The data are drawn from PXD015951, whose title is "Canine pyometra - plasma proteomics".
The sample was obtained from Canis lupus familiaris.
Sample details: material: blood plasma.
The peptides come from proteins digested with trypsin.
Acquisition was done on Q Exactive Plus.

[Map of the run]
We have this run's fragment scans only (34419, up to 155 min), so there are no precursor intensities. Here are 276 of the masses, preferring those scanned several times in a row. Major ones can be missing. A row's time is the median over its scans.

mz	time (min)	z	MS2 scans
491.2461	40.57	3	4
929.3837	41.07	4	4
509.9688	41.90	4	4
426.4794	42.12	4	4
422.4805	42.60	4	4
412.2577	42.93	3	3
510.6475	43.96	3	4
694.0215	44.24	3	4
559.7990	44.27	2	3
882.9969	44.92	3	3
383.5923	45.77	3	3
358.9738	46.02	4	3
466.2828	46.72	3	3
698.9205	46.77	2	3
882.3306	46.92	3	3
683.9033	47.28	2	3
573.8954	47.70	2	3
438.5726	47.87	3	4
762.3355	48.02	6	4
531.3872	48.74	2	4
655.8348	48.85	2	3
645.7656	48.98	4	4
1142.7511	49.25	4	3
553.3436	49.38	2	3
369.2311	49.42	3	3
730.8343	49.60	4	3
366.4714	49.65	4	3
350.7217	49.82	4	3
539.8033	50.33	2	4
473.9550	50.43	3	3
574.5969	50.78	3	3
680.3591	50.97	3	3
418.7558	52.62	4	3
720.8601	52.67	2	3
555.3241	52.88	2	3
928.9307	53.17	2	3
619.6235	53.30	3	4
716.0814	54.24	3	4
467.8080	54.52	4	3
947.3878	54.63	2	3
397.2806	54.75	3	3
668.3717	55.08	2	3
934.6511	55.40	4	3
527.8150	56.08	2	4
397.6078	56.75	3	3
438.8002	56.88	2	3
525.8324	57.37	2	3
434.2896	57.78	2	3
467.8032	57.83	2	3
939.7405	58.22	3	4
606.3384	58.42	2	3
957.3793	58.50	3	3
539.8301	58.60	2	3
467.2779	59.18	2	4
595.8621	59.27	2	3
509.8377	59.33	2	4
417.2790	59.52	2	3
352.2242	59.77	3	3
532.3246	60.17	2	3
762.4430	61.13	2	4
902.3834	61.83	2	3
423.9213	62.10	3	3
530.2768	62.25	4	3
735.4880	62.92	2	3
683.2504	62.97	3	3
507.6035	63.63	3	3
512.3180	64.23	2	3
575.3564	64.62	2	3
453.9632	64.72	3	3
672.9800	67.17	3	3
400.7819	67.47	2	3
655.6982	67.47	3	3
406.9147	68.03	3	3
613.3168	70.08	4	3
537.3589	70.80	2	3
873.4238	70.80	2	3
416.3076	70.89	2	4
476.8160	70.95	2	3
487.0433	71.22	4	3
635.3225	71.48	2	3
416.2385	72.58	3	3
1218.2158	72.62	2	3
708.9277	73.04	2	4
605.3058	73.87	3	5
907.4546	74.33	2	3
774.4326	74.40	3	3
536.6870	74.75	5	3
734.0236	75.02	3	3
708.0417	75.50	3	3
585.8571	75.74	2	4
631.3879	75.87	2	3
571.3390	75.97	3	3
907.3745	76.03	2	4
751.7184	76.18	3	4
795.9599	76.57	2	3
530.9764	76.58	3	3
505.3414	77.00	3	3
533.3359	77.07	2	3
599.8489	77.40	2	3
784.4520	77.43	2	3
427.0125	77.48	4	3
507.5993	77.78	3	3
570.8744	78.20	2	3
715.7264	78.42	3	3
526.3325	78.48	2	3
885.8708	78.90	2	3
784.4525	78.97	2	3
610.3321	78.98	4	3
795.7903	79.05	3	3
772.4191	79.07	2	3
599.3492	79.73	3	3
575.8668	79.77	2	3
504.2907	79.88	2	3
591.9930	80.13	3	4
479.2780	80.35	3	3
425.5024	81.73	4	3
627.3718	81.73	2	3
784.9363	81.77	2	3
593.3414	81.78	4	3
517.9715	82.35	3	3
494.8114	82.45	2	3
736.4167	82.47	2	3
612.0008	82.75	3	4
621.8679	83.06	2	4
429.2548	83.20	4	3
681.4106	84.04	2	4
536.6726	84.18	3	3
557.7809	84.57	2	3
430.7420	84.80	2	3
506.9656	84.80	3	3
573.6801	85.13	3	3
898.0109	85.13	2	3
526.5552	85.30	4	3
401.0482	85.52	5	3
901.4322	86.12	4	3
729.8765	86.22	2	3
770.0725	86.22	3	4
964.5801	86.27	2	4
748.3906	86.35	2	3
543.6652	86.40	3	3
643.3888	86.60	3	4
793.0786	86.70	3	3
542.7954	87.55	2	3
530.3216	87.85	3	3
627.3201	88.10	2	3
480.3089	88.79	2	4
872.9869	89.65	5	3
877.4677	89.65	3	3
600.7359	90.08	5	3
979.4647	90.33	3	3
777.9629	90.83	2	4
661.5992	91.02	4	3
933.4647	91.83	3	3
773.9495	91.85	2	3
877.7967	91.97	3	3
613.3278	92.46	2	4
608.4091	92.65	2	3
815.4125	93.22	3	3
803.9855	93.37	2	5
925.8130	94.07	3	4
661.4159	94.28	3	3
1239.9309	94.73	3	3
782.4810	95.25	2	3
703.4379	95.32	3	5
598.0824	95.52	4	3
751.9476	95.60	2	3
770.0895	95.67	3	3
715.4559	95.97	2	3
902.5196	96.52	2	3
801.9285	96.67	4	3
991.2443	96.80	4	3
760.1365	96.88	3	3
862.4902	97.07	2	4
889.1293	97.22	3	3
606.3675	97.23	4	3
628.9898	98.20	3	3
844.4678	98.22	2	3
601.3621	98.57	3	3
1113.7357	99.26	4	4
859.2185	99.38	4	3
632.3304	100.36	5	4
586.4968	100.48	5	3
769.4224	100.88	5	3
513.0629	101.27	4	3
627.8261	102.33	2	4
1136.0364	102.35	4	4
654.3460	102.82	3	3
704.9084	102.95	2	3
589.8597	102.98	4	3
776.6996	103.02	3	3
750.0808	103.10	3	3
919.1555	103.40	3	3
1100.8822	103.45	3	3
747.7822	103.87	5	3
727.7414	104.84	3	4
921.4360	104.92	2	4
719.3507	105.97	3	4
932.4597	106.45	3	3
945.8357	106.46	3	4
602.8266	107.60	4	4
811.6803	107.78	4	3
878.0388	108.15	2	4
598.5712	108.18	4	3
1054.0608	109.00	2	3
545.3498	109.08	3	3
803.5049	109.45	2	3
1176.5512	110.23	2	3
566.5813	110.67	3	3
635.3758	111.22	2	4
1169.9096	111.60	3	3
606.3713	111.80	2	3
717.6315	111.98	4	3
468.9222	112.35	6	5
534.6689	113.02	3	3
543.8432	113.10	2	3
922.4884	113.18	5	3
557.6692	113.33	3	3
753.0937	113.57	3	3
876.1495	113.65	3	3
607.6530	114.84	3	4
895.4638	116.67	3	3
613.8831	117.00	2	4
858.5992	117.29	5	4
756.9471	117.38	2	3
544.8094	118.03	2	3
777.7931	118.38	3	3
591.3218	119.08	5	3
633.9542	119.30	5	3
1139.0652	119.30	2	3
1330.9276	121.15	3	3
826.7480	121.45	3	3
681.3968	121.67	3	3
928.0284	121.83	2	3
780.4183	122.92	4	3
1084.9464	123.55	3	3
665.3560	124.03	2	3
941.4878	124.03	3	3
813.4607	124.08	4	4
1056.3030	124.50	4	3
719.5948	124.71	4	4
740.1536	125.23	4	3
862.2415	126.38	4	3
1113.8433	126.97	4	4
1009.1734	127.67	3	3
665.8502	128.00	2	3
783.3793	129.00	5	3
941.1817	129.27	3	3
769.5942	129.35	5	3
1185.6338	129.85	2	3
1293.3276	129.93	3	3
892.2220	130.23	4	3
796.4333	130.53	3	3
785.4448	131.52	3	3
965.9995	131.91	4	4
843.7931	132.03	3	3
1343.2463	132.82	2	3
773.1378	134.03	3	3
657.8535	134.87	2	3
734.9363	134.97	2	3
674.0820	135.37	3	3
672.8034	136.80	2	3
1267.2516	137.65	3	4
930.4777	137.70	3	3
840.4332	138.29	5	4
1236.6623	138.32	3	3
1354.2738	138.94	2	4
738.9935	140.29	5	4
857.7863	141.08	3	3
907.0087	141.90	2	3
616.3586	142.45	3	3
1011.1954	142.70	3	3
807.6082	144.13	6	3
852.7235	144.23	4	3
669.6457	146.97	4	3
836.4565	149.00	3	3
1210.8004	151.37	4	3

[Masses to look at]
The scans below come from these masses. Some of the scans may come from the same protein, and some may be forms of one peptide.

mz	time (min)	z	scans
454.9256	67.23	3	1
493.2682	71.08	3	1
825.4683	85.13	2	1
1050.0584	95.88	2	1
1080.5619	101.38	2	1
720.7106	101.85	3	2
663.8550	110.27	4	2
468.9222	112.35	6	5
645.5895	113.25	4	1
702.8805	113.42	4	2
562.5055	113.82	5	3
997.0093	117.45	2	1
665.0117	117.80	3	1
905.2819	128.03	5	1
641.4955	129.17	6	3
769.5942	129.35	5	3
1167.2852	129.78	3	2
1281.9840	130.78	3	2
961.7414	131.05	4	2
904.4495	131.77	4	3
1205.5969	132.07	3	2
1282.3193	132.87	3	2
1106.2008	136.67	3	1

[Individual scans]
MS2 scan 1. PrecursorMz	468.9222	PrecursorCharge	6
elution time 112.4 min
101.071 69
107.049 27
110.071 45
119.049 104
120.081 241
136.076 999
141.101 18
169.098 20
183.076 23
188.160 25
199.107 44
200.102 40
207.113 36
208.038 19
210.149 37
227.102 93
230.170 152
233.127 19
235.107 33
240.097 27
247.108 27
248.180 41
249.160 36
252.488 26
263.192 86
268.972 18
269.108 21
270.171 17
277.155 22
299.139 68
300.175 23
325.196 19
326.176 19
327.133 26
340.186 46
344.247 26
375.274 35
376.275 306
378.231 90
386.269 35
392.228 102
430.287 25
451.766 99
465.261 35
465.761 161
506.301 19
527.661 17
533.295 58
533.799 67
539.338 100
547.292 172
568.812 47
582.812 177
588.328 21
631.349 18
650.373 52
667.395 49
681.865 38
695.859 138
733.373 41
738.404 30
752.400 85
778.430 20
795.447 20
Fragment matches:
y1+ 376.28
y2+ 539.34
y2++ 270.17
y3+ 667.40
y4+ 795.45
b1+ 386.27
b4++ 392.23
b5++ 465.76
b6++ 547.29
b7++ 582.81
b9++ 695.86
b10++ 752.40
y3-NH3+ 650.37
y4-NH3+ 778.43
b2-NH3+ 506.30
int. AP-CO 141.10
int. AP 169.10
int. PE-CO 199.11
int. AQ 200.10
int. YA-CO 207.11
int. PE 227.10
int. YA 235.11
int. LY-CO 249.16
int. LY 277.16
int. YY-CO 299.14
int. YY 327.13
int. PEL 340.19
imm Q 101.07
imm H 110.07
imm F 120.08
imm Y 136.08
intact tag 230.17
Proposed sequence: (tmt)-RHPYFYAPELLYYAQQYK(tmt)
P(correct): 0.99
Runners-up: n/a

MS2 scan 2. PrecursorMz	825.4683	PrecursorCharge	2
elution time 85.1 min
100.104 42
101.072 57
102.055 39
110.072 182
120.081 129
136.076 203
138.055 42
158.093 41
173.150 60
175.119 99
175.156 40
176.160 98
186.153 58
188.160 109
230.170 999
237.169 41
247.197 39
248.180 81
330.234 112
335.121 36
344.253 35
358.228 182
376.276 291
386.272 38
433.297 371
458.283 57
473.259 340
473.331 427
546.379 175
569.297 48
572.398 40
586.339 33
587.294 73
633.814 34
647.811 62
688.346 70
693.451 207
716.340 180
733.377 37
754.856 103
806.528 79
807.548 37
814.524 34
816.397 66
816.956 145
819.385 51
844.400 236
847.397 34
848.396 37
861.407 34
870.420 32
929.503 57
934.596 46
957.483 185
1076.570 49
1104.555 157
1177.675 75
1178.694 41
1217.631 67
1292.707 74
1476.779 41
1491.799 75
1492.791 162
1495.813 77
Fragment matches:
y1+ 376.28
y2+ 433.30
y3+ 546.38
y4+ 693.45
y5+ 806.53
y6+ 934.60
y8+ 1177.68
y9+ 1292.71
b1+ 358.23
b2+ 473.26
b3+ 587.29
b4+ 716.34
b5+ 844.40
b6+ 957.48
b7+ 1104.56
b8+ 1217.63
b3-H2O+ 569.30
a1+ 330.23
a4+ 688.35
parent-NH3++ 816.96
imm Q 101.07
imm E 102.06
imm F 120.08
intact tag 230.17
Proposed sequence: (tmt)-QDNEQLFLGK(tmt)
P(correct): 0.99
Runners-up: n/a

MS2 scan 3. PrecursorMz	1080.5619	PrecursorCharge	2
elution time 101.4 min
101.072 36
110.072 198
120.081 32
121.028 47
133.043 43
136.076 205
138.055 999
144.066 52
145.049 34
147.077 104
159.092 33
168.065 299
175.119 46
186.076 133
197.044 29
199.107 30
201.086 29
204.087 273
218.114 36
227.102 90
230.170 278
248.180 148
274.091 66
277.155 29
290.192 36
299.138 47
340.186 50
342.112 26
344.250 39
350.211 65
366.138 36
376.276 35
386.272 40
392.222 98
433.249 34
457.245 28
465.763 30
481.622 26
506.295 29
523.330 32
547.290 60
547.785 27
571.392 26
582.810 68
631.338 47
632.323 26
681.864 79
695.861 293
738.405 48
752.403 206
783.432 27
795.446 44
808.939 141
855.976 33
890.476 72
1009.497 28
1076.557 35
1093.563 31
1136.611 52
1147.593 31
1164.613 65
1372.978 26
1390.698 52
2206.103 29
Against scan 1, the neutral mass is about 648.38 Da lighter. Shared peaks include scan 1's b1+, b7++, b9++ and b10++.
Fragment matches:
y1+ 147.08
y2+ 218.11
b1+ 386.27
b2+ 523.33
b4+ 783.43
b6+ 1093.56
b7+ 1164.61
b7++ 582.81
b8++ 631.34
b9+ 1390.70
b9++ 695.86
b10++ 752.40
b11++ 808.94
b12++ 890.48
y2-NH3+ 201.09
b2-NH3+ 506.30
b6-NH3+ 1076.56
b7-NH3+ 1147.59
int. PEL 340.19
imm Q 101.07
imm H 110.07
imm F 120.08
imm Y 136.08
intact tag 230.17
Proposed sequence: (tmt)-RHPYFYAPELLYYAQ
P(correct): 0.99
Runners-up: n/a

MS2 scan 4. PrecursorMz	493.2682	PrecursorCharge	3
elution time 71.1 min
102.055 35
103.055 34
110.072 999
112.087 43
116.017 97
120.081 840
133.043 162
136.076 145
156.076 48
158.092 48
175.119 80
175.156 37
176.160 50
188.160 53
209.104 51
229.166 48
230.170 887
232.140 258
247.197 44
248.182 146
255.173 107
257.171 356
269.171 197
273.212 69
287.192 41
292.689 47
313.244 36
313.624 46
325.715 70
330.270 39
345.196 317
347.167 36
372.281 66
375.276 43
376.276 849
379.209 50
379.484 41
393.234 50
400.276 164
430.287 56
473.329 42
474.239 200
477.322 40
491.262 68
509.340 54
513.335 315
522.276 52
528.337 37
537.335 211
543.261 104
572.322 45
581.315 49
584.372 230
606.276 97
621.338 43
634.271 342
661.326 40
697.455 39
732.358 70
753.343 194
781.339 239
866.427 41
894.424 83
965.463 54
Fragment matches:
y1+ 376.28
y2+ 513.34
y2++ 257.17
y3+ 584.37
y3++ 292.69
y4+ 697.46
b1+ 345.20
b2+ 474.24
b3+ 634.27
b4+ 781.34
b5+ 894.42
b6+ 965.46
a3+ 606.28
a4+ 753.34
a5+ 866.43
int. AH 209.10
imm E 102.06
imm H 110.07
imm F 120.08
imm C(cam) 133.04
intact tag 230.17
Proposed sequence: (tmt)-N(deam)EC(cam)FLAHK(tmt)
P(correct): 0.99
Runners-up: n/a

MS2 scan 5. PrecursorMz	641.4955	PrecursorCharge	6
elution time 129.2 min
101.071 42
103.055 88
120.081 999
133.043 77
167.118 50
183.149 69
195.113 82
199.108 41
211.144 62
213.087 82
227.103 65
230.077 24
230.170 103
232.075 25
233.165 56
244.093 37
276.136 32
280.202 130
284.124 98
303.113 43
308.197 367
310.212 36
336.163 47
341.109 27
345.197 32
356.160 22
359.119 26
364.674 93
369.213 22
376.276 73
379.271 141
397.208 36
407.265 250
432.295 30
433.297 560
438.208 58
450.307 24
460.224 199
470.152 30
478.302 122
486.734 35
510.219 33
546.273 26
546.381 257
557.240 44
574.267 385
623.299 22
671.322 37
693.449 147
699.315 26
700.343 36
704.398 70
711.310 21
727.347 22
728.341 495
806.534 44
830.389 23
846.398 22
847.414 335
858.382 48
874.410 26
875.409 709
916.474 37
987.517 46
Against scan 2, the neutral mass is about 2194.01 Da heavier. Recurring here: scan 2's y1+, y2+, y3+, y4+ and y5+.
Fragment matches:
y1+ 376.28
y2+ 433.30
y3+ 546.38
y4+ 693.45
y5+ 806.53
b1+ 345.20
b2+ 460.22
b3+ 574.27
b4+ 671.32
b5+ 728.34
b6+ 875.41
b3-NH3+ 557.24
b5-NH3+ 711.31
b6-NH3+ 858.38
a3+ 546.27
a5+ 700.34
a6+ 847.41
int. PP-CO 167.12
int. PL-CO 183.15
int. PP 195.11
int. PE-CO 199.11
int. PL 211.14
int. PD 213.09
int. PE 227.10
int. DN 230.08
int. C(cam)A 232.08
int. QD 244.09
int. FQ 276.14
int. PDA 284.12
int. C(cam)AA 303.11
int. PPL 308.20
int. PLV 310.21
int. DNE-H2O 341.11
int. DNE 359.12
int. VAPE 397.21
int. PPLV 407.27
int. PPLVA 478.30
int. PEPDA 510.22
int. PEPDAL 623.30
imm Q 101.07
imm F 120.08
imm C(cam) 133.04
intact tag 230.17
Proposed sequence: (tmt)-DDNPGFPPLVAPEPDALC(cam)AAFQDNEQLFLGK(tmt)
P(correct): 0.90
Runners-up: n/a

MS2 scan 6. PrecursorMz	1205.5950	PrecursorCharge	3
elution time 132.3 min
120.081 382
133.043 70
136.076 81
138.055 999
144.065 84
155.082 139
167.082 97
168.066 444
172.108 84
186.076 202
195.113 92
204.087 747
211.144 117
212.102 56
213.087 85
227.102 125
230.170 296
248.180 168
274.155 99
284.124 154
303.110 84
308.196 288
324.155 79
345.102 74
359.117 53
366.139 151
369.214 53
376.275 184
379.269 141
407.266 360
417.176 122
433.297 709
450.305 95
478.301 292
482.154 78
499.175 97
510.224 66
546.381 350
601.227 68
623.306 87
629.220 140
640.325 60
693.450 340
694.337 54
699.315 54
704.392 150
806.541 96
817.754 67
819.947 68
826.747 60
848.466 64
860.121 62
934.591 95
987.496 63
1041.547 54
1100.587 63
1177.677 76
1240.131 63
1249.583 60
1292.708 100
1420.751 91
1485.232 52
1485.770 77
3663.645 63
Relative to scan 5, the neutral mass is about 229.17 Da lighter. The peaks in common include scan 5's y1+, y2+, y3+, y4+ and y5+. Moved by the same mass: scan 5's b3+ to 345.10, b5+ to 499.18.
Fragment matches:
y1+ 376.28
y2+ 433.30
y3+ 546.38
y4+ 693.45
y5+ 806.54
y6+ 934.59
y8+ 1177.68
y9+ 1292.71
y10+ 1420.75
y12++ 819.95
b3+ 345.10
b5+ 499.18
b5-NH3+ 482.15
b6-NH3+ 629.22
int. PDA 284.12
int. C(cam)AA 303.11
int. PPL 308.20
int. PEP 324.16
int. DNE 359.12
int. PPLV 407.27
int. PPLVA 478.30
int. PEPDAL 623.31
imm F 120.08
imm C(cam) 133.04
intact tag 230.17
Proposed sequence: DDNPGFPPLVAPEPDALC(cam)AAFQDNEQLFLGK(tmt)
P(correct): 0.90
Runners-up: n/a

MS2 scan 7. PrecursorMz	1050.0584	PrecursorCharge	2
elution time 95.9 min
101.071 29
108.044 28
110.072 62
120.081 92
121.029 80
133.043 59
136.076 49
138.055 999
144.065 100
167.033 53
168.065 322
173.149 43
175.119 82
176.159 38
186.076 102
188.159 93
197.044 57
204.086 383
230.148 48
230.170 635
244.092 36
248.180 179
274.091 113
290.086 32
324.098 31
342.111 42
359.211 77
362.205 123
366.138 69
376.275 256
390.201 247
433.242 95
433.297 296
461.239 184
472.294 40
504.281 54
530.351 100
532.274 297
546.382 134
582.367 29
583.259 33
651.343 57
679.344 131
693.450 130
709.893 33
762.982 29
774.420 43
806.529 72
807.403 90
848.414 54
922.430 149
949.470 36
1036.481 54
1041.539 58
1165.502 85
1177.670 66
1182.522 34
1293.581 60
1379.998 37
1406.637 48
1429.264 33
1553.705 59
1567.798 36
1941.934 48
Against scan 2, the neutral mass is about 449.18 Da heavier. Recurring here: that scan's y1+, y2+, y3+, y4+, y5+ and y8+. Moved by the same mass: that scan's b1+ to 807.40 (b5+ here), b2+ to 922.43 (b6+ here), b3+ to 1036.48 (b7+ here), b4+ to 1165.50 (b8+ here), b5+ to 1293.58 (b9+ here).
Fragment matches:
y1+ 376.28
y2+ 433.30
y3+ 546.38
y4+ 693.45
y5+ 806.53
y8+ 1177.67
b1+ 390.20
b2+ 461.24
b3+ 532.27
b4+ 679.34
b5+ 807.40
b6+ 922.43
b7+ 1036.48
b8+ 1165.50
b9+ 1293.58
a1+ 362.21
a2+ 433.24
a3+ 504.28
parent-NH3++ 1041.54
imm Q 101.07
imm F 120.08
imm C(cam) 133.04
intact tag 230.17
Proposed sequence: (tmt)-C(cam)AAFQDNEQLFLGK(tmt)
P(correct): 0.99
Runners-up: n/a

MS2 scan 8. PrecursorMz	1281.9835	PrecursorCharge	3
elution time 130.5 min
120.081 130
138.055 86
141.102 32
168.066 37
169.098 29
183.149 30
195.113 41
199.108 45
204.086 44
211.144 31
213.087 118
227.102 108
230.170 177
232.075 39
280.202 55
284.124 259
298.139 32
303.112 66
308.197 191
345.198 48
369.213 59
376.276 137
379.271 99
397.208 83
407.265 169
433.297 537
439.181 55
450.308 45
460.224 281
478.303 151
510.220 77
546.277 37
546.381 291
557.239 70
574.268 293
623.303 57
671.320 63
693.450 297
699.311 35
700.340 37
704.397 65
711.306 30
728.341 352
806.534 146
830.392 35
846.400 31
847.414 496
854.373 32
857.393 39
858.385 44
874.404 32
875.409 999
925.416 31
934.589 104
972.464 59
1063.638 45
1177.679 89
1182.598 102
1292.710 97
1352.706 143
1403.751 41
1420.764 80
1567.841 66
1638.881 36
The same neutral mass as scan 5, in a different charge state. Shared peaks include that scan's b4+, b5+, b6+, y1+, y2+, y3+, y4+ and y5+.
Fragment matches:
y1+ 376.28
y2+ 433.30
y3+ 546.38
y4+ 693.45
y5+ 806.53
y6+ 934.59
y7+ 1063.64
y8+ 1177.68
y9+ 1292.71
y10+ 1420.76
y11+ 1567.84
y12+ 1638.88
b1+ 345.20
b2+ 460.22
b3+ 574.27
b4+ 671.32
b5+ 728.34
b6+ 875.41
b7+ 972.46
b9+ 1182.60
b11+ 1352.71
b3-NH3+ 557.24
b6-H2O+ 857.39
b6-NH3+ 858.39
a3+ 546.28
a6+ 847.41
int. AP-CO 141.10
int. AP 169.10
int. PL-CO 183.15
int. PP 195.11
int. PE-CO 199.11
int. PL 211.14
int. PD 213.09
int. PE 227.10
int. C(cam)A 232.08
int. PDA 284.12
int. APE 298.14
int. C(cam)AA 303.11
int. PPL 308.20
int. VAPE 397.21
int. PPLV 407.27
int. PEPD 439.18
int. PPLVA 478.30
int. PEPDA 510.22
int. PEPDAL 623.30
imm F 120.08
intact tag 230.17
Proposed sequence: (tmt)-DDNPGFPPLVAPEPDALC(cam)AAFQDNEQLFLGK(tmt)
P(correct): 0.99
Runners-up: n/a

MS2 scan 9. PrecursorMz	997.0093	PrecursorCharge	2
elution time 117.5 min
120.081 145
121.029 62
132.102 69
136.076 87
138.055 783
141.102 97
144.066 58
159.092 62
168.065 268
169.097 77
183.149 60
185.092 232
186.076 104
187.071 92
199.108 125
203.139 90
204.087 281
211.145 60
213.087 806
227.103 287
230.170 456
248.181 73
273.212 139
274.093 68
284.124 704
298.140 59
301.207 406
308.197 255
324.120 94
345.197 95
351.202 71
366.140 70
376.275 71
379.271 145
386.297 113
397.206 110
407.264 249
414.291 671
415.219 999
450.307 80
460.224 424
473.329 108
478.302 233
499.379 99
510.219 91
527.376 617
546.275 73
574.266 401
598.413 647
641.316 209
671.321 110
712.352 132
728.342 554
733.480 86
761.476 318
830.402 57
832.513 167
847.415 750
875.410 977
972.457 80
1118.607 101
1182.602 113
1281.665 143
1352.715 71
Against scan 8, the neutral mass is about 1850.92 Da lighter. The peaks in common include that scan's b2+, b3+, b4+, b5+, b6+, b7+, b9+ and b11+.
Fragment matches:
y1+ 132.10
y2+ 203.14
y4+ 415.22
y6+ 641.32
y7+ 712.35
y11+ 1118.61
b1+ 345.20
b2+ 460.22
b3+ 574.27
b4+ 671.32
b5+ 728.34
b6+ 875.41
b7+ 972.46
b9+ 1182.60
b10+ 1281.67
b11+ 1352.72
y4-H2O+ 397.21
a3+ 546.28
a6+ 847.42
int. PDA 284.12
int. APE 298.14
int. PPL 308.20
int. PPLV 407.26
int. PPLVA 478.30
int. PEPDA 510.22
imm F 120.08
intact tag 230.17
Proposed sequence: (tmt)-DDNPGFPPLVAPEPDAL
P(correct): 0.99
Runners-up: n/a

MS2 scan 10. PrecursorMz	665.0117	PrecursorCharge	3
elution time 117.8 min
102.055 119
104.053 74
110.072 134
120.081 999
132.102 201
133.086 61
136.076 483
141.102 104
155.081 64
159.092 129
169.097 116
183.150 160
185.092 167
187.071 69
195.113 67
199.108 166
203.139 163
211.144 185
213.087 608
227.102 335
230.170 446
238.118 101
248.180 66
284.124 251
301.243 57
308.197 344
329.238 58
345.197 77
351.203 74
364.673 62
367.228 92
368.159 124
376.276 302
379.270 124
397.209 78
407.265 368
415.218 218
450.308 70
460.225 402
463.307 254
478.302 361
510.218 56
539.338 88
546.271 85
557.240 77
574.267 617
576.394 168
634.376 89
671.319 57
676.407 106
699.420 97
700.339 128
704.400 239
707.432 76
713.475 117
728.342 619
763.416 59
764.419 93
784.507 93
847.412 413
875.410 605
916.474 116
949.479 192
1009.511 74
The same neutral mass as scan 9, in a different charge state and at about the same time. The peaks in common include that scan's b2+, b3+, b4+, b5+, b6+, y1+, y2+ and y4+.
Fragment matches:
y1+ 132.10
y2+ 203.14
y4+ 415.22
b1+ 345.20
b2+ 460.23
b3+ 574.27
b4+ 671.32
b5+ 728.34
b6+ 875.41
y4-H2O+ 397.21
b3-NH3+ 557.24
a3+ 546.27
a6+ 847.41
int. PDA 284.12
int. PPL 308.20
int. PPLV 407.27
int. PPLVA 478.30
int. PEPDA 510.22
imm E 102.06
imm F 120.08
intact tag 230.17
Proposed sequence: (tmt)-DDNPGFPPLVAPEPDAL
P(correct): 0.99
Runners-up: n/a

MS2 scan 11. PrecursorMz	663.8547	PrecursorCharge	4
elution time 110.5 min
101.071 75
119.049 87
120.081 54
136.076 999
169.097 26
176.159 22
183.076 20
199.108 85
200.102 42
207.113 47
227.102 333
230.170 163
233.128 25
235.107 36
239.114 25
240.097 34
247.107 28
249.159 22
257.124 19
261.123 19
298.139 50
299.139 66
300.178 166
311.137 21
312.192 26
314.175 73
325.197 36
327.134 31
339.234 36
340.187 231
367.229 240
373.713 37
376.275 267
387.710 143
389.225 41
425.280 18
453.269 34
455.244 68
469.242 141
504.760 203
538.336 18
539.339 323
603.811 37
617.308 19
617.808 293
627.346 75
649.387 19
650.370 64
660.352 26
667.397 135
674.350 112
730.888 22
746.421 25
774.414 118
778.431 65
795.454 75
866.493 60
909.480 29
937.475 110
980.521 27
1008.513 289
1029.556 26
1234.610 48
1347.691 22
Relative to scan 1, this peptide measures about 156.10 Da lighter. The peaks in common include scan 1's y1+, y2+, y3+ and y4+. Moved by the same mass, divided by the ion's charge: scan 1's b4++ to 314.18 (b3++ here), b5++ to 387.71 (b4++ here), b6++ to 469.24 (b5++ here), b7++ to 504.76 (b6++ here), b9++ to 617.81 (b8++ here).
Fragment matches:
y1+ 376.28
y2+ 539.34
y3+ 667.40
y4+ 795.45
y5+ 866.49
y6+ 1029.56
b1+ 367.23
b3+ 627.35
b3++ 314.18
b4+ 774.41
b4++ 387.71
b5+ 937.48
b5++ 469.24
b6+ 1008.51
b6++ 504.76
b8+ 1234.61
b8++ 617.81
b9+ 1347.69
b9++ 674.35
b10++ 730.89
y3-H2O+ 649.39
y3-NH3+ 650.37
y4-NH3+ 778.43
a1+ 339.23
a4+ 746.42
a5+ 909.48
a6+ 980.52
int. AP 169.10
int. PE-CO 199.11
int. AQ 200.10
int. YA-CO 207.11
int. PE 227.10
int. PY-CO 233.13
int. YA 235.11
int. QQ 257.12
int. PY 261.12
int. APE 298.14
int. YY-CO 299.14
int. YF 311.14
int. YY 327.13
int. PEL 340.19
int. PELL 453.27
imm Q 101.07
imm F 120.08
imm Y 136.08
intact tag 230.17
Proposed sequence: (tmt)-HPYFYAPELLYYAQQYK(tmt)
P(correct): 0.99
Runners-up: n/a

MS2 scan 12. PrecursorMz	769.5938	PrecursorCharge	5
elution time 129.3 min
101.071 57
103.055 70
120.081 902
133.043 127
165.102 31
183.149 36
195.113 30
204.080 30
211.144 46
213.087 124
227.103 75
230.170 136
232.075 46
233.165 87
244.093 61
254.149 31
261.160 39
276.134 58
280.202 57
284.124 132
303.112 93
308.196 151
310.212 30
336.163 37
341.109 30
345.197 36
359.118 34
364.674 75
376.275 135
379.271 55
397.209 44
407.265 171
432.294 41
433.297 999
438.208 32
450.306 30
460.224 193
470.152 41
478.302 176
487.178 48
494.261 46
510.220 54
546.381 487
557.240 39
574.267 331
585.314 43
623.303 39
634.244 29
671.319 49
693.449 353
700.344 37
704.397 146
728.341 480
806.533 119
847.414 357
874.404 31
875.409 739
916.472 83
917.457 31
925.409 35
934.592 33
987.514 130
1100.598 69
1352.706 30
Same neutral mass as scan 5, in a different charge state and at about the same time. Recurring here: that scan's b4+, b5+, b6+, y1+, y2+, y3+, y4+ and y5+.
Fragment matches:
y1+ 376.28
y2+ 433.30
y3+ 546.38
y4+ 693.45
y5+ 806.53
y6+ 934.59
b1+ 345.20
b2+ 460.22
b3+ 574.27
b4+ 671.32
b5+ 728.34
b6+ 875.41
b11+ 1352.71
b3-NH3+ 557.24
a5+ 700.34
a6+ 847.41
int. PL-CO 183.15
int. PP 195.11
int. C(cam)A-CO 204.08
int. PL 211.14
int. PD 213.09
int. PE 227.10
int. C(cam)A 232.08
int. LF-CO 233.17
int. QD 244.09
int. LF 261.16
int. FQ 276.13
int. PDA 284.12
int. C(cam)AA 303.11
int. PPL 308.20
int. PLV 310.21
int. DNE-H2O 341.11
int. DNE 359.12
int. VAPE 397.21
int. PPLV 407.27
int. PPLVA 478.30
int. QDNE 487.18
int. PEPDA 510.22
int. PEPDAL 623.30
imm Q 101.07
imm F 120.08
imm C(cam) 133.04
intact tag 230.17
Proposed sequence: (tmt)-DDNPGFPPLVAPEPDALC(cam)AAFQDNEQLFLGK(tmt)
P(correct): 0.90
Runners-up: n/a

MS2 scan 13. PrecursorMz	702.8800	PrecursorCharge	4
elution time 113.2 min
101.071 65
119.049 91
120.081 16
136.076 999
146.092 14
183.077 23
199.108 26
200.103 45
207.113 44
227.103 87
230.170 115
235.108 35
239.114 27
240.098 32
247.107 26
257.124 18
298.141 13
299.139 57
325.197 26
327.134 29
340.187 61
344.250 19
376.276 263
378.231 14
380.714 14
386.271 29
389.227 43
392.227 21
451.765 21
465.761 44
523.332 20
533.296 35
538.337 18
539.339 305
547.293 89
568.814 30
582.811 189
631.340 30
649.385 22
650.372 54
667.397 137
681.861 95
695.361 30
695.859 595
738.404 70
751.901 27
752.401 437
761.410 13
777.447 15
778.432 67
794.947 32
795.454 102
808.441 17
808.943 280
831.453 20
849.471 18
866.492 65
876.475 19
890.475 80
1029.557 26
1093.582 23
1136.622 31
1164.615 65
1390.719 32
The same neutral mass as scan 1, in a different charge state. The peaks in common include scan 1's b6++, b7++, b9++, b10++, y1+, y2+, y3+ and y4+.
Fragment matches:
y1+ 376.28
y2+ 539.34
y3+ 667.40
y4+ 795.45
y5+ 866.49
y6+ 1029.56
b1+ 386.27
b2+ 523.33
b4++ 392.23
b5++ 465.76
b6+ 1093.58
b6++ 547.29
b7+ 1164.62
b7++ 582.81
b8++ 631.34
b9+ 1390.72
b9++ 695.86
b10++ 752.40
b11++ 808.94
b12++ 890.48
y3-H2O+ 649.39
y3-NH3+ 650.37
y4-H2O+ 777.45
y4-NH3+ 778.43
y5-NH3+ 849.47
a7+ 1136.62
int. PE-CO 199.11
int. AQ 200.10
int. YA-CO 207.11
int. PE 227.10
int. YA 235.11
int. QQ 257.12
int. APE 298.14
int. YY-CO 299.14
int. YY 327.13
int. PEL 340.19
imm Q 101.07
imm F 120.08
imm Y 136.08
intact tag 230.17
Proposed sequence: (tmt)-RHPYFYAPELLYYAQQYK(tmt)
P(correct): 0.99
Runners-up: n/a

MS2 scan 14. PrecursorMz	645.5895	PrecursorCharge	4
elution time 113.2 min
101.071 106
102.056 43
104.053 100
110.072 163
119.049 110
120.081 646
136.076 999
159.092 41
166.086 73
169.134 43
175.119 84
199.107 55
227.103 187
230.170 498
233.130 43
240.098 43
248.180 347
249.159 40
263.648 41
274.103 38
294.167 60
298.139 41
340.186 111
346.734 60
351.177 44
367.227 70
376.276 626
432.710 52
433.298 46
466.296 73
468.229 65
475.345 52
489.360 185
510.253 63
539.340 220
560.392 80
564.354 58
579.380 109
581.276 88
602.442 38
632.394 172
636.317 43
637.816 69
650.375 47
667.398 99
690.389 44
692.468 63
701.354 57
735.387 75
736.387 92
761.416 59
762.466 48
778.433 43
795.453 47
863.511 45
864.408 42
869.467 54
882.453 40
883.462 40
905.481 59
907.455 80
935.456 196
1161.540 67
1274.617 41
Relative to scan 1, the neutral mass is about 229.16 Da lighter. The peaks in common include scan 1's y1+, y2+, y3+ and y4+. Shifted by that mass, divided by the ion's charge: scan 1's b5++ to 351.18, b6++ to 432.71, b7++ to 468.23, b9++ to 581.28, b10++ to 637.82.
Fragment matches:
y1+ 376.28
y2+ 539.34
y3+ 667.40
y4+ 795.45
b2+ 294.17
b5+ 701.35
b5++ 351.18
b6+ 864.41
b6++ 432.71
b7+ 935.46
b7++ 468.23
b9+ 1161.54
b9++ 581.28
b10+ 1274.62
b10++ 637.82
y3-NH3+ 650.38
y4-NH3+ 778.43
a7+ 907.46
int. PE-CO 199.11
int. PE 227.10
int. APE 298.14
int. PEL 340.19
imm Q 101.07
imm E 102.06
imm H 110.07
imm F 120.08
imm Y 136.08
intact tag 230.17
Proposed sequence: RHPYFYAPELLYYAQQYK(tmt)
P(correct): 0.99
Runners-up: n/a

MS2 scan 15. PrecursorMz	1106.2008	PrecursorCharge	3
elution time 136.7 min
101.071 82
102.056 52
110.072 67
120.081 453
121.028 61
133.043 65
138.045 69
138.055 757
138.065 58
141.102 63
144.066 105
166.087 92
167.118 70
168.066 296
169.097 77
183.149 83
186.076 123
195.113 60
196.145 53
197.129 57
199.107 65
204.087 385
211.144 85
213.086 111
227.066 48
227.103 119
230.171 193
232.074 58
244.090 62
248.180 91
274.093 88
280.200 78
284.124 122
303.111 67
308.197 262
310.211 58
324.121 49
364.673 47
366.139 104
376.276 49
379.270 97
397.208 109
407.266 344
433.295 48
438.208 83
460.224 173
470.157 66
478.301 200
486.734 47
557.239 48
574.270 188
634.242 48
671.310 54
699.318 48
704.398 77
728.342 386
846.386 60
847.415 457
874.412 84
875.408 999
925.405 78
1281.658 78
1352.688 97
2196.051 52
Compared with scan 8, the neutral mass is about 527.35 Da lighter. Shared peaks include that scan's b2+, b3+, b4+, b5+, b6+ and b11+.
Fragment matches:
y1+ 166.09
b2+ 460.22
b3+ 574.27
b4+ 671.31
b5+ 728.34
b6+ 875.41
b10+ 1281.66
b11+ 1352.69
b3-NH3+ 557.24
a6+ 847.42
int. PDA 284.12
int. C(cam)AA 303.11
int. PPL 308.20
int. PLV 310.21
int. VAPE 397.21
int. PPLV 407.27
int. PPLVA 478.30
imm Q 101.07
imm E 102.06
imm F 120.08
imm C(cam) 133.04
intact tag 230.17
Proposed sequence: (tmt)-DDNPGFPPLVAPEPDALC(cam)AAFQDNEQLF
P(correct): 0.90
Runners-up: n/a

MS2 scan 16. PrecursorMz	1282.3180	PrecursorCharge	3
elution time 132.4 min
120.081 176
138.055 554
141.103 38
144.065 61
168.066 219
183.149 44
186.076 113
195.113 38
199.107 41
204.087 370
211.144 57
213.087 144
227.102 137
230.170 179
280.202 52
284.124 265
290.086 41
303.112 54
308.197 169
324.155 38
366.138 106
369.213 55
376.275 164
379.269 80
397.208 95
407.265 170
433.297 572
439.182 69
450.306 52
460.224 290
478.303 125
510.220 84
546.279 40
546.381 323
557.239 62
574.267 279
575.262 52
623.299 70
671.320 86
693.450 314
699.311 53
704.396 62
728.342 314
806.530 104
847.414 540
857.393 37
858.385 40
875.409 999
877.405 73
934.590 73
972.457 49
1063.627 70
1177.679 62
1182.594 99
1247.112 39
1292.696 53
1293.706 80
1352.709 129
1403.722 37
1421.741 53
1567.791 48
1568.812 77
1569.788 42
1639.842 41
Against scan 12, the neutral mass is about 1.00 Da heavier. Recurring here: scan 12's b6+, b11+, y1+, y2+, y3+, y4+, y5+ and y6+.
Fragment matches:
y1+ 376.28
y2+ 433.30
y3+ 546.38
y4+ 693.45
y5+ 806.53
y6+ 934.59
y7+ 1063.63
y8+ 1177.68
y9+ 1292.70
y10+ 1421.74
y11+ 1568.81
y12+ 1639.84
y20++ 1247.11
b2+ 460.22
b3+ 574.27
b4+ 671.32
b5+ 728.34
b6+ 875.41
b7+ 972.46
b9+ 1182.59
b11+ 1352.71
y10-H2O+ 1403.72
b3-NH3+ 557.24
b6-H2O+ 857.39
b6-NH3+ 858.39
a6+ 847.41
int. PL-CO 183.15
int. PP 195.11
int. PE-CO 199.11
int. PL 211.14
int. PD 213.09
int. PE 227.10
int. PDA 284.12
int. C(cam)AA 303.11
int. PPL 308.20
int. PEP 324.16
int. VAPE 397.21
int. PPLV 407.27
int. PEPD 439.18
int. PPLVA 478.30
int. PEPDA 510.22
int. PEPDAL 623.30
imm F 120.08
intact tag 230.17
y9+ 13C 1293.71
Proposed sequence: (tmt)-DDNPGFPPLVAPEPDALC(cam)AAFQ(deam)DNEQLFLGK(tmt)
P(correct): 0.90
Runners-up: (tmt)-DDNPGFPPLVAPEPDALC(cam)AAFQDN(deam)EQLFLGK(tmt), probability 0.05

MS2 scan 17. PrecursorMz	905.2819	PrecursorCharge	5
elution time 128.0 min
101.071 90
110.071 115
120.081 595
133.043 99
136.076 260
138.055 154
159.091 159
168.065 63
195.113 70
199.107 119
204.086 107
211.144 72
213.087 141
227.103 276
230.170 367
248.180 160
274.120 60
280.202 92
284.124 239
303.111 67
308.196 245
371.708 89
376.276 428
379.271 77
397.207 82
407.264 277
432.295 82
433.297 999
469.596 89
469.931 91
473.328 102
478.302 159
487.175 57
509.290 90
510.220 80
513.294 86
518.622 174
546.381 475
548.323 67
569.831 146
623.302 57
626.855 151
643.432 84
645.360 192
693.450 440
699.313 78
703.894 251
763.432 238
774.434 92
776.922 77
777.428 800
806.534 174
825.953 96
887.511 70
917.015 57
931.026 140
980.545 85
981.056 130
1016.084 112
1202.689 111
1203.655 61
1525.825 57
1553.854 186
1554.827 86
Relative to scan 12, this peptide measures about 678.44 Da heavier. The peaks in common include that scan's y1+, y2+, y3+, y4+ and y5+. Moved by the same mass: that scan's b6+ to 1553.85 (b10+ here).
Fragment matches:
y1+ 376.28
y2+ 433.30
y3+ 546.38
y4+ 693.45
y5+ 806.53
b6++ 569.83
b7++ 626.86
b9++ 703.89
b9+++ 469.60
b10+ 1553.85
b10++ 777.43
b10+++ 518.62
b11++ 825.95
b13++ 931.03
b15++ 1016.08
int. PP 195.11
int. PE-CO 199.11
int. PL 211.14
int. PD 213.09
int. PE 227.10
int. LC(cam) 274.12
int. PDA 284.12
int. C(cam)AA 303.11
int. PPL 308.20
int. VAPE 397.21
int. PPLV 407.26
int. PPLVA 478.30
int. QDNE 487.18
int. PEPDA 510.22
int. PEPDAL 623.30
imm Q 101.07
imm H 110.07
imm F 120.08
imm C(cam) 133.04
intact tag 230.17
b9+++ 13C 469.93
Proposed sequence: (tmt)-LAHK(tmt)DDNPGFPPLVAPEPDALC(cam)AAFQDNEQLFLGK(tmt)
P(correct): 0.90
Runners-up: n/a

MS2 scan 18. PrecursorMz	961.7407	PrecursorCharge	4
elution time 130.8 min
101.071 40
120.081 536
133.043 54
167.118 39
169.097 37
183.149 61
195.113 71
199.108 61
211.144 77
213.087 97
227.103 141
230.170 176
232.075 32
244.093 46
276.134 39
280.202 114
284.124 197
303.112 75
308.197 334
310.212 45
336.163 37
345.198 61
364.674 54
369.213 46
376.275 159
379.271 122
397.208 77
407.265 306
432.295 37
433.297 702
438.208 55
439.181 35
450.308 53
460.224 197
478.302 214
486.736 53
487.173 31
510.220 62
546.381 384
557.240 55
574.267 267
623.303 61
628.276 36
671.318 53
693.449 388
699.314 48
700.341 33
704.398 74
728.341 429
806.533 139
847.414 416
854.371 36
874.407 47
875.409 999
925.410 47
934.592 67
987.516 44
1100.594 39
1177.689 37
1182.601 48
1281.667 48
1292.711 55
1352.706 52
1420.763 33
The same neutral mass as scan 12, at another charge. The peaks in common include that scan's b6+, b11+, y1+, y2+, y3+, y4+, y5+ and y6+.
Fragment matches:
y1+ 376.28
y2+ 433.30
y3+ 546.38
y4+ 693.45
y5+ 806.53
y6+ 934.59
y9+ 1292.71
y10+ 1420.76
b1+ 345.20
b2+ 460.22
b3+ 574.27
b4+ 671.32
b5+ 728.34
b6+ 875.41
b9+ 1182.60
b10+ 1281.67
b11+ 1352.71
b3-NH3+ 557.24
a5+ 700.34
a6+ 847.41
int. PP-CO 167.12
int. AP 169.10
int. PL-CO 183.15
int. PP 195.11
int. PE-CO 199.11
int. PL 211.14
int. PD 213.09
int. PE 227.10
int. C(cam)A 232.08
int. QD 244.09
int. FQ 276.13
int. PDA 284.12
int. C(cam)AA 303.11
int. PPL 308.20
int. PLV 310.21
int. VAPE 397.21
int. PPLV 407.27
int. PEPD 439.18
int. PPLVA 478.30
int. PEPDA 510.22
int. PEPDAL 623.30
int. PDALC(cam)A 628.28
imm Q 101.07
imm F 120.08
imm C(cam) 133.04
intact tag 230.17
Proposed sequence: (tmt)-DDNPGFPPLVAPEPDALC(cam)AAFQDNEQLFLGK(tmt)
P(correct): 0.99
Runners-up: n/a

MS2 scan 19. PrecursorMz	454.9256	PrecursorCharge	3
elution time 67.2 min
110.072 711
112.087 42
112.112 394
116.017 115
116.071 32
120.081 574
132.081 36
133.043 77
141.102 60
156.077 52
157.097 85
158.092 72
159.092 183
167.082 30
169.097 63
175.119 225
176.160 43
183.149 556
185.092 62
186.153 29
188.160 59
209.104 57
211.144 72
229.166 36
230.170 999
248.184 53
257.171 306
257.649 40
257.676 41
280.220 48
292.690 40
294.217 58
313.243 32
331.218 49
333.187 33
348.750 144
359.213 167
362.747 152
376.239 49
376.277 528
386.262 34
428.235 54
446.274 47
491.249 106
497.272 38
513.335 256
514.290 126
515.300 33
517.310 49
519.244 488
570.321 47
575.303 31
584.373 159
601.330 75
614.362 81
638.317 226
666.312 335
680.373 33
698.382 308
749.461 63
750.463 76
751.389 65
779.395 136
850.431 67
Relative to scan 4, this peptide measures about 115.03 Da lighter. Recurring here: scan 4's y1+, y2+, y2++, y3+ and y3++. Moved by the same mass: scan 4's b2+ to 359.21 (b1+ here), b3+ to 519.24 (b2+ here), b4+ to 666.31 (b3+ here), b5+ to 779.40 (b4+ here), b6+ to 850.43 (b5+ here).
Fragment matches:
y1+ 376.28
y2+ 513.34
y2++ 257.17
y3+ 584.37
y3++ 292.69
b1+ 359.21
b2+ 519.24
b3+ 666.31
b4+ 779.40
b5+ 850.43
a1+ 331.22
a2+ 491.25
a3+ 638.32
int. AH 209.10
imm H 110.07
imm F 120.08
imm C(cam) 133.04
intact tag 230.17
Proposed sequence: (tmt)-EC(cam)FLAHK(tmt)
P(correct): 0.98
Runners-up: n/a

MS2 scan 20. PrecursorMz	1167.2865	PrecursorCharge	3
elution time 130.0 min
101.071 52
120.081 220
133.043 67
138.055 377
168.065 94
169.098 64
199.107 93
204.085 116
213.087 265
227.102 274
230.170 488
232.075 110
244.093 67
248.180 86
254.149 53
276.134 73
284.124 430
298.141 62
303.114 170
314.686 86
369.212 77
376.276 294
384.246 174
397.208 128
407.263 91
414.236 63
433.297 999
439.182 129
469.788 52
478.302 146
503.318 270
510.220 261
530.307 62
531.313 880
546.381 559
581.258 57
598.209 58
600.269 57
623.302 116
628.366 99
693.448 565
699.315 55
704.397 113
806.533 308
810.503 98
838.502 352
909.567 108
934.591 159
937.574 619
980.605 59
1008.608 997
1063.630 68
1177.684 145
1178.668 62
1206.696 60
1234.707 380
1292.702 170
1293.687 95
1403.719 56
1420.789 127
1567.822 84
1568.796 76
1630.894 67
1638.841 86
Compared with scan 6, this peptide measures about 114.93 Da lighter. The peaks in common include scan 6's y1+, y2+, y3+, y4+, y5+, y6+, y8+ and y9+. Shifted by that mass: scan 6's b5+ to 384.25 (b2+ here).
Fragment matches:
y1+ 376.28
y2+ 433.30
y3+ 546.38
y4+ 693.45
y5+ 806.53
y6+ 934.59
y7+ 1063.63
y8+ 1177.68
y9+ 1292.70
y11+ 1567.82
b2+ 384.25
b3+ 531.31
b4+ 628.37
b6+ 838.50
b7+ 937.57
b8+ 1008.61
b10+ 1234.71
b14+ 1630.89
a3+ 503.32
a6+ 810.50
int. AP 169.10
int. PE-CO 199.11
int. PD 213.09
int. PE 227.10
int. C(cam)A 232.08
int. QD 244.09
int. FQ 276.13
int. PDA 284.12
int. APE 298.14
int. C(cam)AA 303.11
int. VAPE 397.21
int. PPLV 407.26
int. PEPD 439.18
int. PPLVA 478.30
int. PEPDA 510.22
int. PEPDAL 623.30
imm Q 101.07
imm F 120.08
imm C(cam) 133.04
intact tag 230.17
Proposed sequence: (tmt)-PGFPPLVAPEPDALC(cam)AAFQDNEQLFLGK(tmt)
P(correct): 0.99
Runners-up: n/a

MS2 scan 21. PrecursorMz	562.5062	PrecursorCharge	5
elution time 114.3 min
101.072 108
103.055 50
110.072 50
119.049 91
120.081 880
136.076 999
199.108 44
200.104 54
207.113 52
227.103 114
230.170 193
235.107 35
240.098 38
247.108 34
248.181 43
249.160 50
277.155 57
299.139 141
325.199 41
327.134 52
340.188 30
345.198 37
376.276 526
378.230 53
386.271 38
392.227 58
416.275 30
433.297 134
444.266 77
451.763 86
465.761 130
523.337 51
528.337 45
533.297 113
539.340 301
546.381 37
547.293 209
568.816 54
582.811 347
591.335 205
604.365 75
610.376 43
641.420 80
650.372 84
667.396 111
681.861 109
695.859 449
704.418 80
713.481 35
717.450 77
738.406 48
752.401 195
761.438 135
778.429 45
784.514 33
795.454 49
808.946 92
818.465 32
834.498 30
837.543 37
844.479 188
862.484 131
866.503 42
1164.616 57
The same neutral mass as scan 13, in a different charge state. Shared peaks include that scan's b7++, b9++, b10++, b11++, y1+, y2+, y3+ and y4+.
Fragment matches:
y1+ 376.28
y2+ 539.34
y3+ 667.40
y4+ 795.45
b1+ 386.27
b4++ 392.23
b5++ 465.76
b6++ 547.29
b7+ 1164.62
b7++ 582.81
b9++ 695.86
b10++ 752.40
b11++ 808.95
y3-NH3+ 650.37
y4-NH3+ 778.43
int. PE-CO 199.11
int. AQ 200.10
int. YA-CO 207.11
int. PE 227.10
int. YA 235.11
int. LY-CO 249.16
int. LY 277.16
int. YY-CO 299.14
int. YY 327.13
int. PEL 340.19
imm Q 101.07
imm H 110.07
imm F 120.08
imm Y 136.08
intact tag 230.17
Proposed sequence: (tmt)-RHPYFYAPELLYYAQQYK(tmt)
P(correct): 0.99
Runners-up: n/a

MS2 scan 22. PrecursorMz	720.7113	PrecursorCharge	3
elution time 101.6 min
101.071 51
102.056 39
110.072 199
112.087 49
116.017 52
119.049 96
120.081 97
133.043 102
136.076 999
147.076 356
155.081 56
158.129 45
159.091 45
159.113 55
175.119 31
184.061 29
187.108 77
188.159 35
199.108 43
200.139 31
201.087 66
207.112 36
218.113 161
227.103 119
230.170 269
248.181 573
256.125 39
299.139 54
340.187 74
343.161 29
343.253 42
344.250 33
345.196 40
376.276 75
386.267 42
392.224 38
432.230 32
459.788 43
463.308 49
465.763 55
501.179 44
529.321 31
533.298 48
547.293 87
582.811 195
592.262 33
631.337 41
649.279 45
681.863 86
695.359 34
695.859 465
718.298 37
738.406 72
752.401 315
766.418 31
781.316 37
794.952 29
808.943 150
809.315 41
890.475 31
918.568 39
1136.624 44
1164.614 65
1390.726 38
The same neutral mass as scan 3, at another charge and at about the same time. The peaks in common include scan 3's b7++, b8++, b9++, b10++, b11++, b12++, y1+ and y2+.
Fragment matches:
y1+ 147.08
y2+ 218.11
b1+ 386.27
b4++ 392.22
b5++ 465.76
b6++ 547.29
b7+ 1164.61
b7++ 582.81
b8++ 631.34
b9++ 695.86
b10++ 752.40
b11++ 808.94
b12++ 890.48
y2-NH3+ 201.09
b4-NH3+ 766.42
a7+ 1136.62
int. PE-CO 199.11
int. PE 227.10
int. PEL 340.19
imm Q 101.07
imm E 102.06
imm H 110.07
imm R-NH3 112.09
imm F 120.08
imm Y 136.08
intact tag 230.17
Proposed sequence: (tmt)-RHPYFYAPELLYYAQ
P(correct): 0.99
Runners-up: n/a

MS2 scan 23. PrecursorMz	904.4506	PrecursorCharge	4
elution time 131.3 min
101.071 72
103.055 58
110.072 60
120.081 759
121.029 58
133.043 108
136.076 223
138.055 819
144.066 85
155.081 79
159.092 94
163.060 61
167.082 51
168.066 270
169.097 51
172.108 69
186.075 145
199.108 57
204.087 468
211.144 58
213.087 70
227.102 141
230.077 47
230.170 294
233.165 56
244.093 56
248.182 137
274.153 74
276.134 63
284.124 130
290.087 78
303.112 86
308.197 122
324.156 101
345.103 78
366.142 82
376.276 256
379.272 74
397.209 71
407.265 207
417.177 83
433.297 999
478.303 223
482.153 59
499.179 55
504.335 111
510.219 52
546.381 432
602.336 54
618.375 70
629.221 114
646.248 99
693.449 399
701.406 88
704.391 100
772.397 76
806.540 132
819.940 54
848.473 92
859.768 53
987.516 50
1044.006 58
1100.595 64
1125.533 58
Same neutral mass as scan 6, in a different charge state. The peaks in common include scan 6's b3+, b5+, y1+, y2+, y3+, y4+, y5+ and y12++.
Fragment matches:
y1+ 376.28
y2+ 433.30
y3+ 546.38
y4+ 693.45
y5+ 806.54
y12++ 819.94
b3+ 345.10
b5+ 499.18
b6+ 646.25
b5-NH3+ 482.15
b6-NH3+ 629.22
int. PDA 284.12
int. C(cam)AA 303.11
int. PPL 308.20
int. PEP 324.16
int. VAPE 397.21
int. PPLV 407.27
int. PPLVA 478.30
int. PEPDA 510.22
imm Q 101.07
imm F 120.08
imm C(cam) 133.04
intact tag 230.17
Proposed sequence: DDNPGFPPLVAPEPDALC(cam)AAFQDNEQLFLGK(tmt)
P(correct): 0.90
Runners-up: n/a

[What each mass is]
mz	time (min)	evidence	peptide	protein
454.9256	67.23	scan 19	(tmt)-EC(cam)FLAHK(tmt)	ALB
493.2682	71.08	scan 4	(tmt)-N(deam)EC(cam)FLAHK(tmt)	ALB
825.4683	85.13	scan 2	(tmt)-QDNEQLFLGK(tmt)	ALB
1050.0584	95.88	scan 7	(tmt)-C(cam)AAFQDNEQLFLGK(tmt)	ALB
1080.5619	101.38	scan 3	(tmt)-RHPYFYAPELLYYAQ	ALB
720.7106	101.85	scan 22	(tmt)-RHPYFYAPELLYYAQ	ALB
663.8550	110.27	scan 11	(tmt)-HPYFYAPELLYYAQQYK(tmt)	ALB
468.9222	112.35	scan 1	(tmt)-RHPYFYAPELLYYAQQYK(tmt)	ALB
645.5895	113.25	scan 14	RHPYFYAPELLYYAQQYK(tmt)	ALB
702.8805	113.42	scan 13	(tmt)-RHPYFYAPELLYYAQQYK(tmt)	ALB
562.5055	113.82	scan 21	(tmt)-RHPYFYAPELLYYAQQYK(tmt)	ALB
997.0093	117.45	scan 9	(tmt)-DDNPGFPPLVAPEPDAL	ALB
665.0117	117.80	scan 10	(tmt)-DDNPGFPPLVAPEPDAL	ALB
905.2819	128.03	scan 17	(tmt)-LAHK(tmt)DDNPGFPPLVAPEPDALC(cam)AAFQDNEQLFLGK(tmt)	ALB
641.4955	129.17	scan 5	(tmt)-DDNPGFPPLVAPEPDALC(cam)AAFQDNEQLFLGK(tmt)	ALB
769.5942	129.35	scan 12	(tmt)-DDNPGFPPLVAPEPDALC(cam)AAFQDNEQLFLGK(tmt)	ALB
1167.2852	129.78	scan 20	(tmt)-PGFPPLVAPEPDALC(cam)AAFQDNEQLFLGK(tmt)	ALB
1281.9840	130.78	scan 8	(tmt)-DDNPGFPPLVAPEPDALC(cam)AAFQDNEQLFLGK(tmt)	ALB
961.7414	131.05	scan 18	(tmt)-DDNPGFPPLVAPEPDALC(cam)AAFQDNEQLFLGK(tmt)	ALB
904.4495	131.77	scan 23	DDNPGFPPLVAPEPDALC(cam)AAFQDNEQLFLGK(tmt)	ALB
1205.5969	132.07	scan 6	DDNPGFPPLVAPEPDALC(cam)AAFQDNEQLFLGK(tmt)	ALB
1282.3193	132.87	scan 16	(tmt)-DDNPGFPPLVAPEPDALC(cam)AAFQ(deam)DNEQLFLGK(tmt) (site uncertain)	ALB
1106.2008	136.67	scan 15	(tmt)-DDNPGFPPLVAPEPDALC(cam)AAFQDNEQLF	ALB

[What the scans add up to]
- Scans 1, 2, 3, 4, 5, 6, 7, 8, 9, 10, 11, 12, 13, 14, 15, 16, 17, 18, 19, 20, 21, 22 and 23: 12 peptides of Albumin (ALB, P49822). These scans cover residues 123-161 and 169-186 of its 608 residues.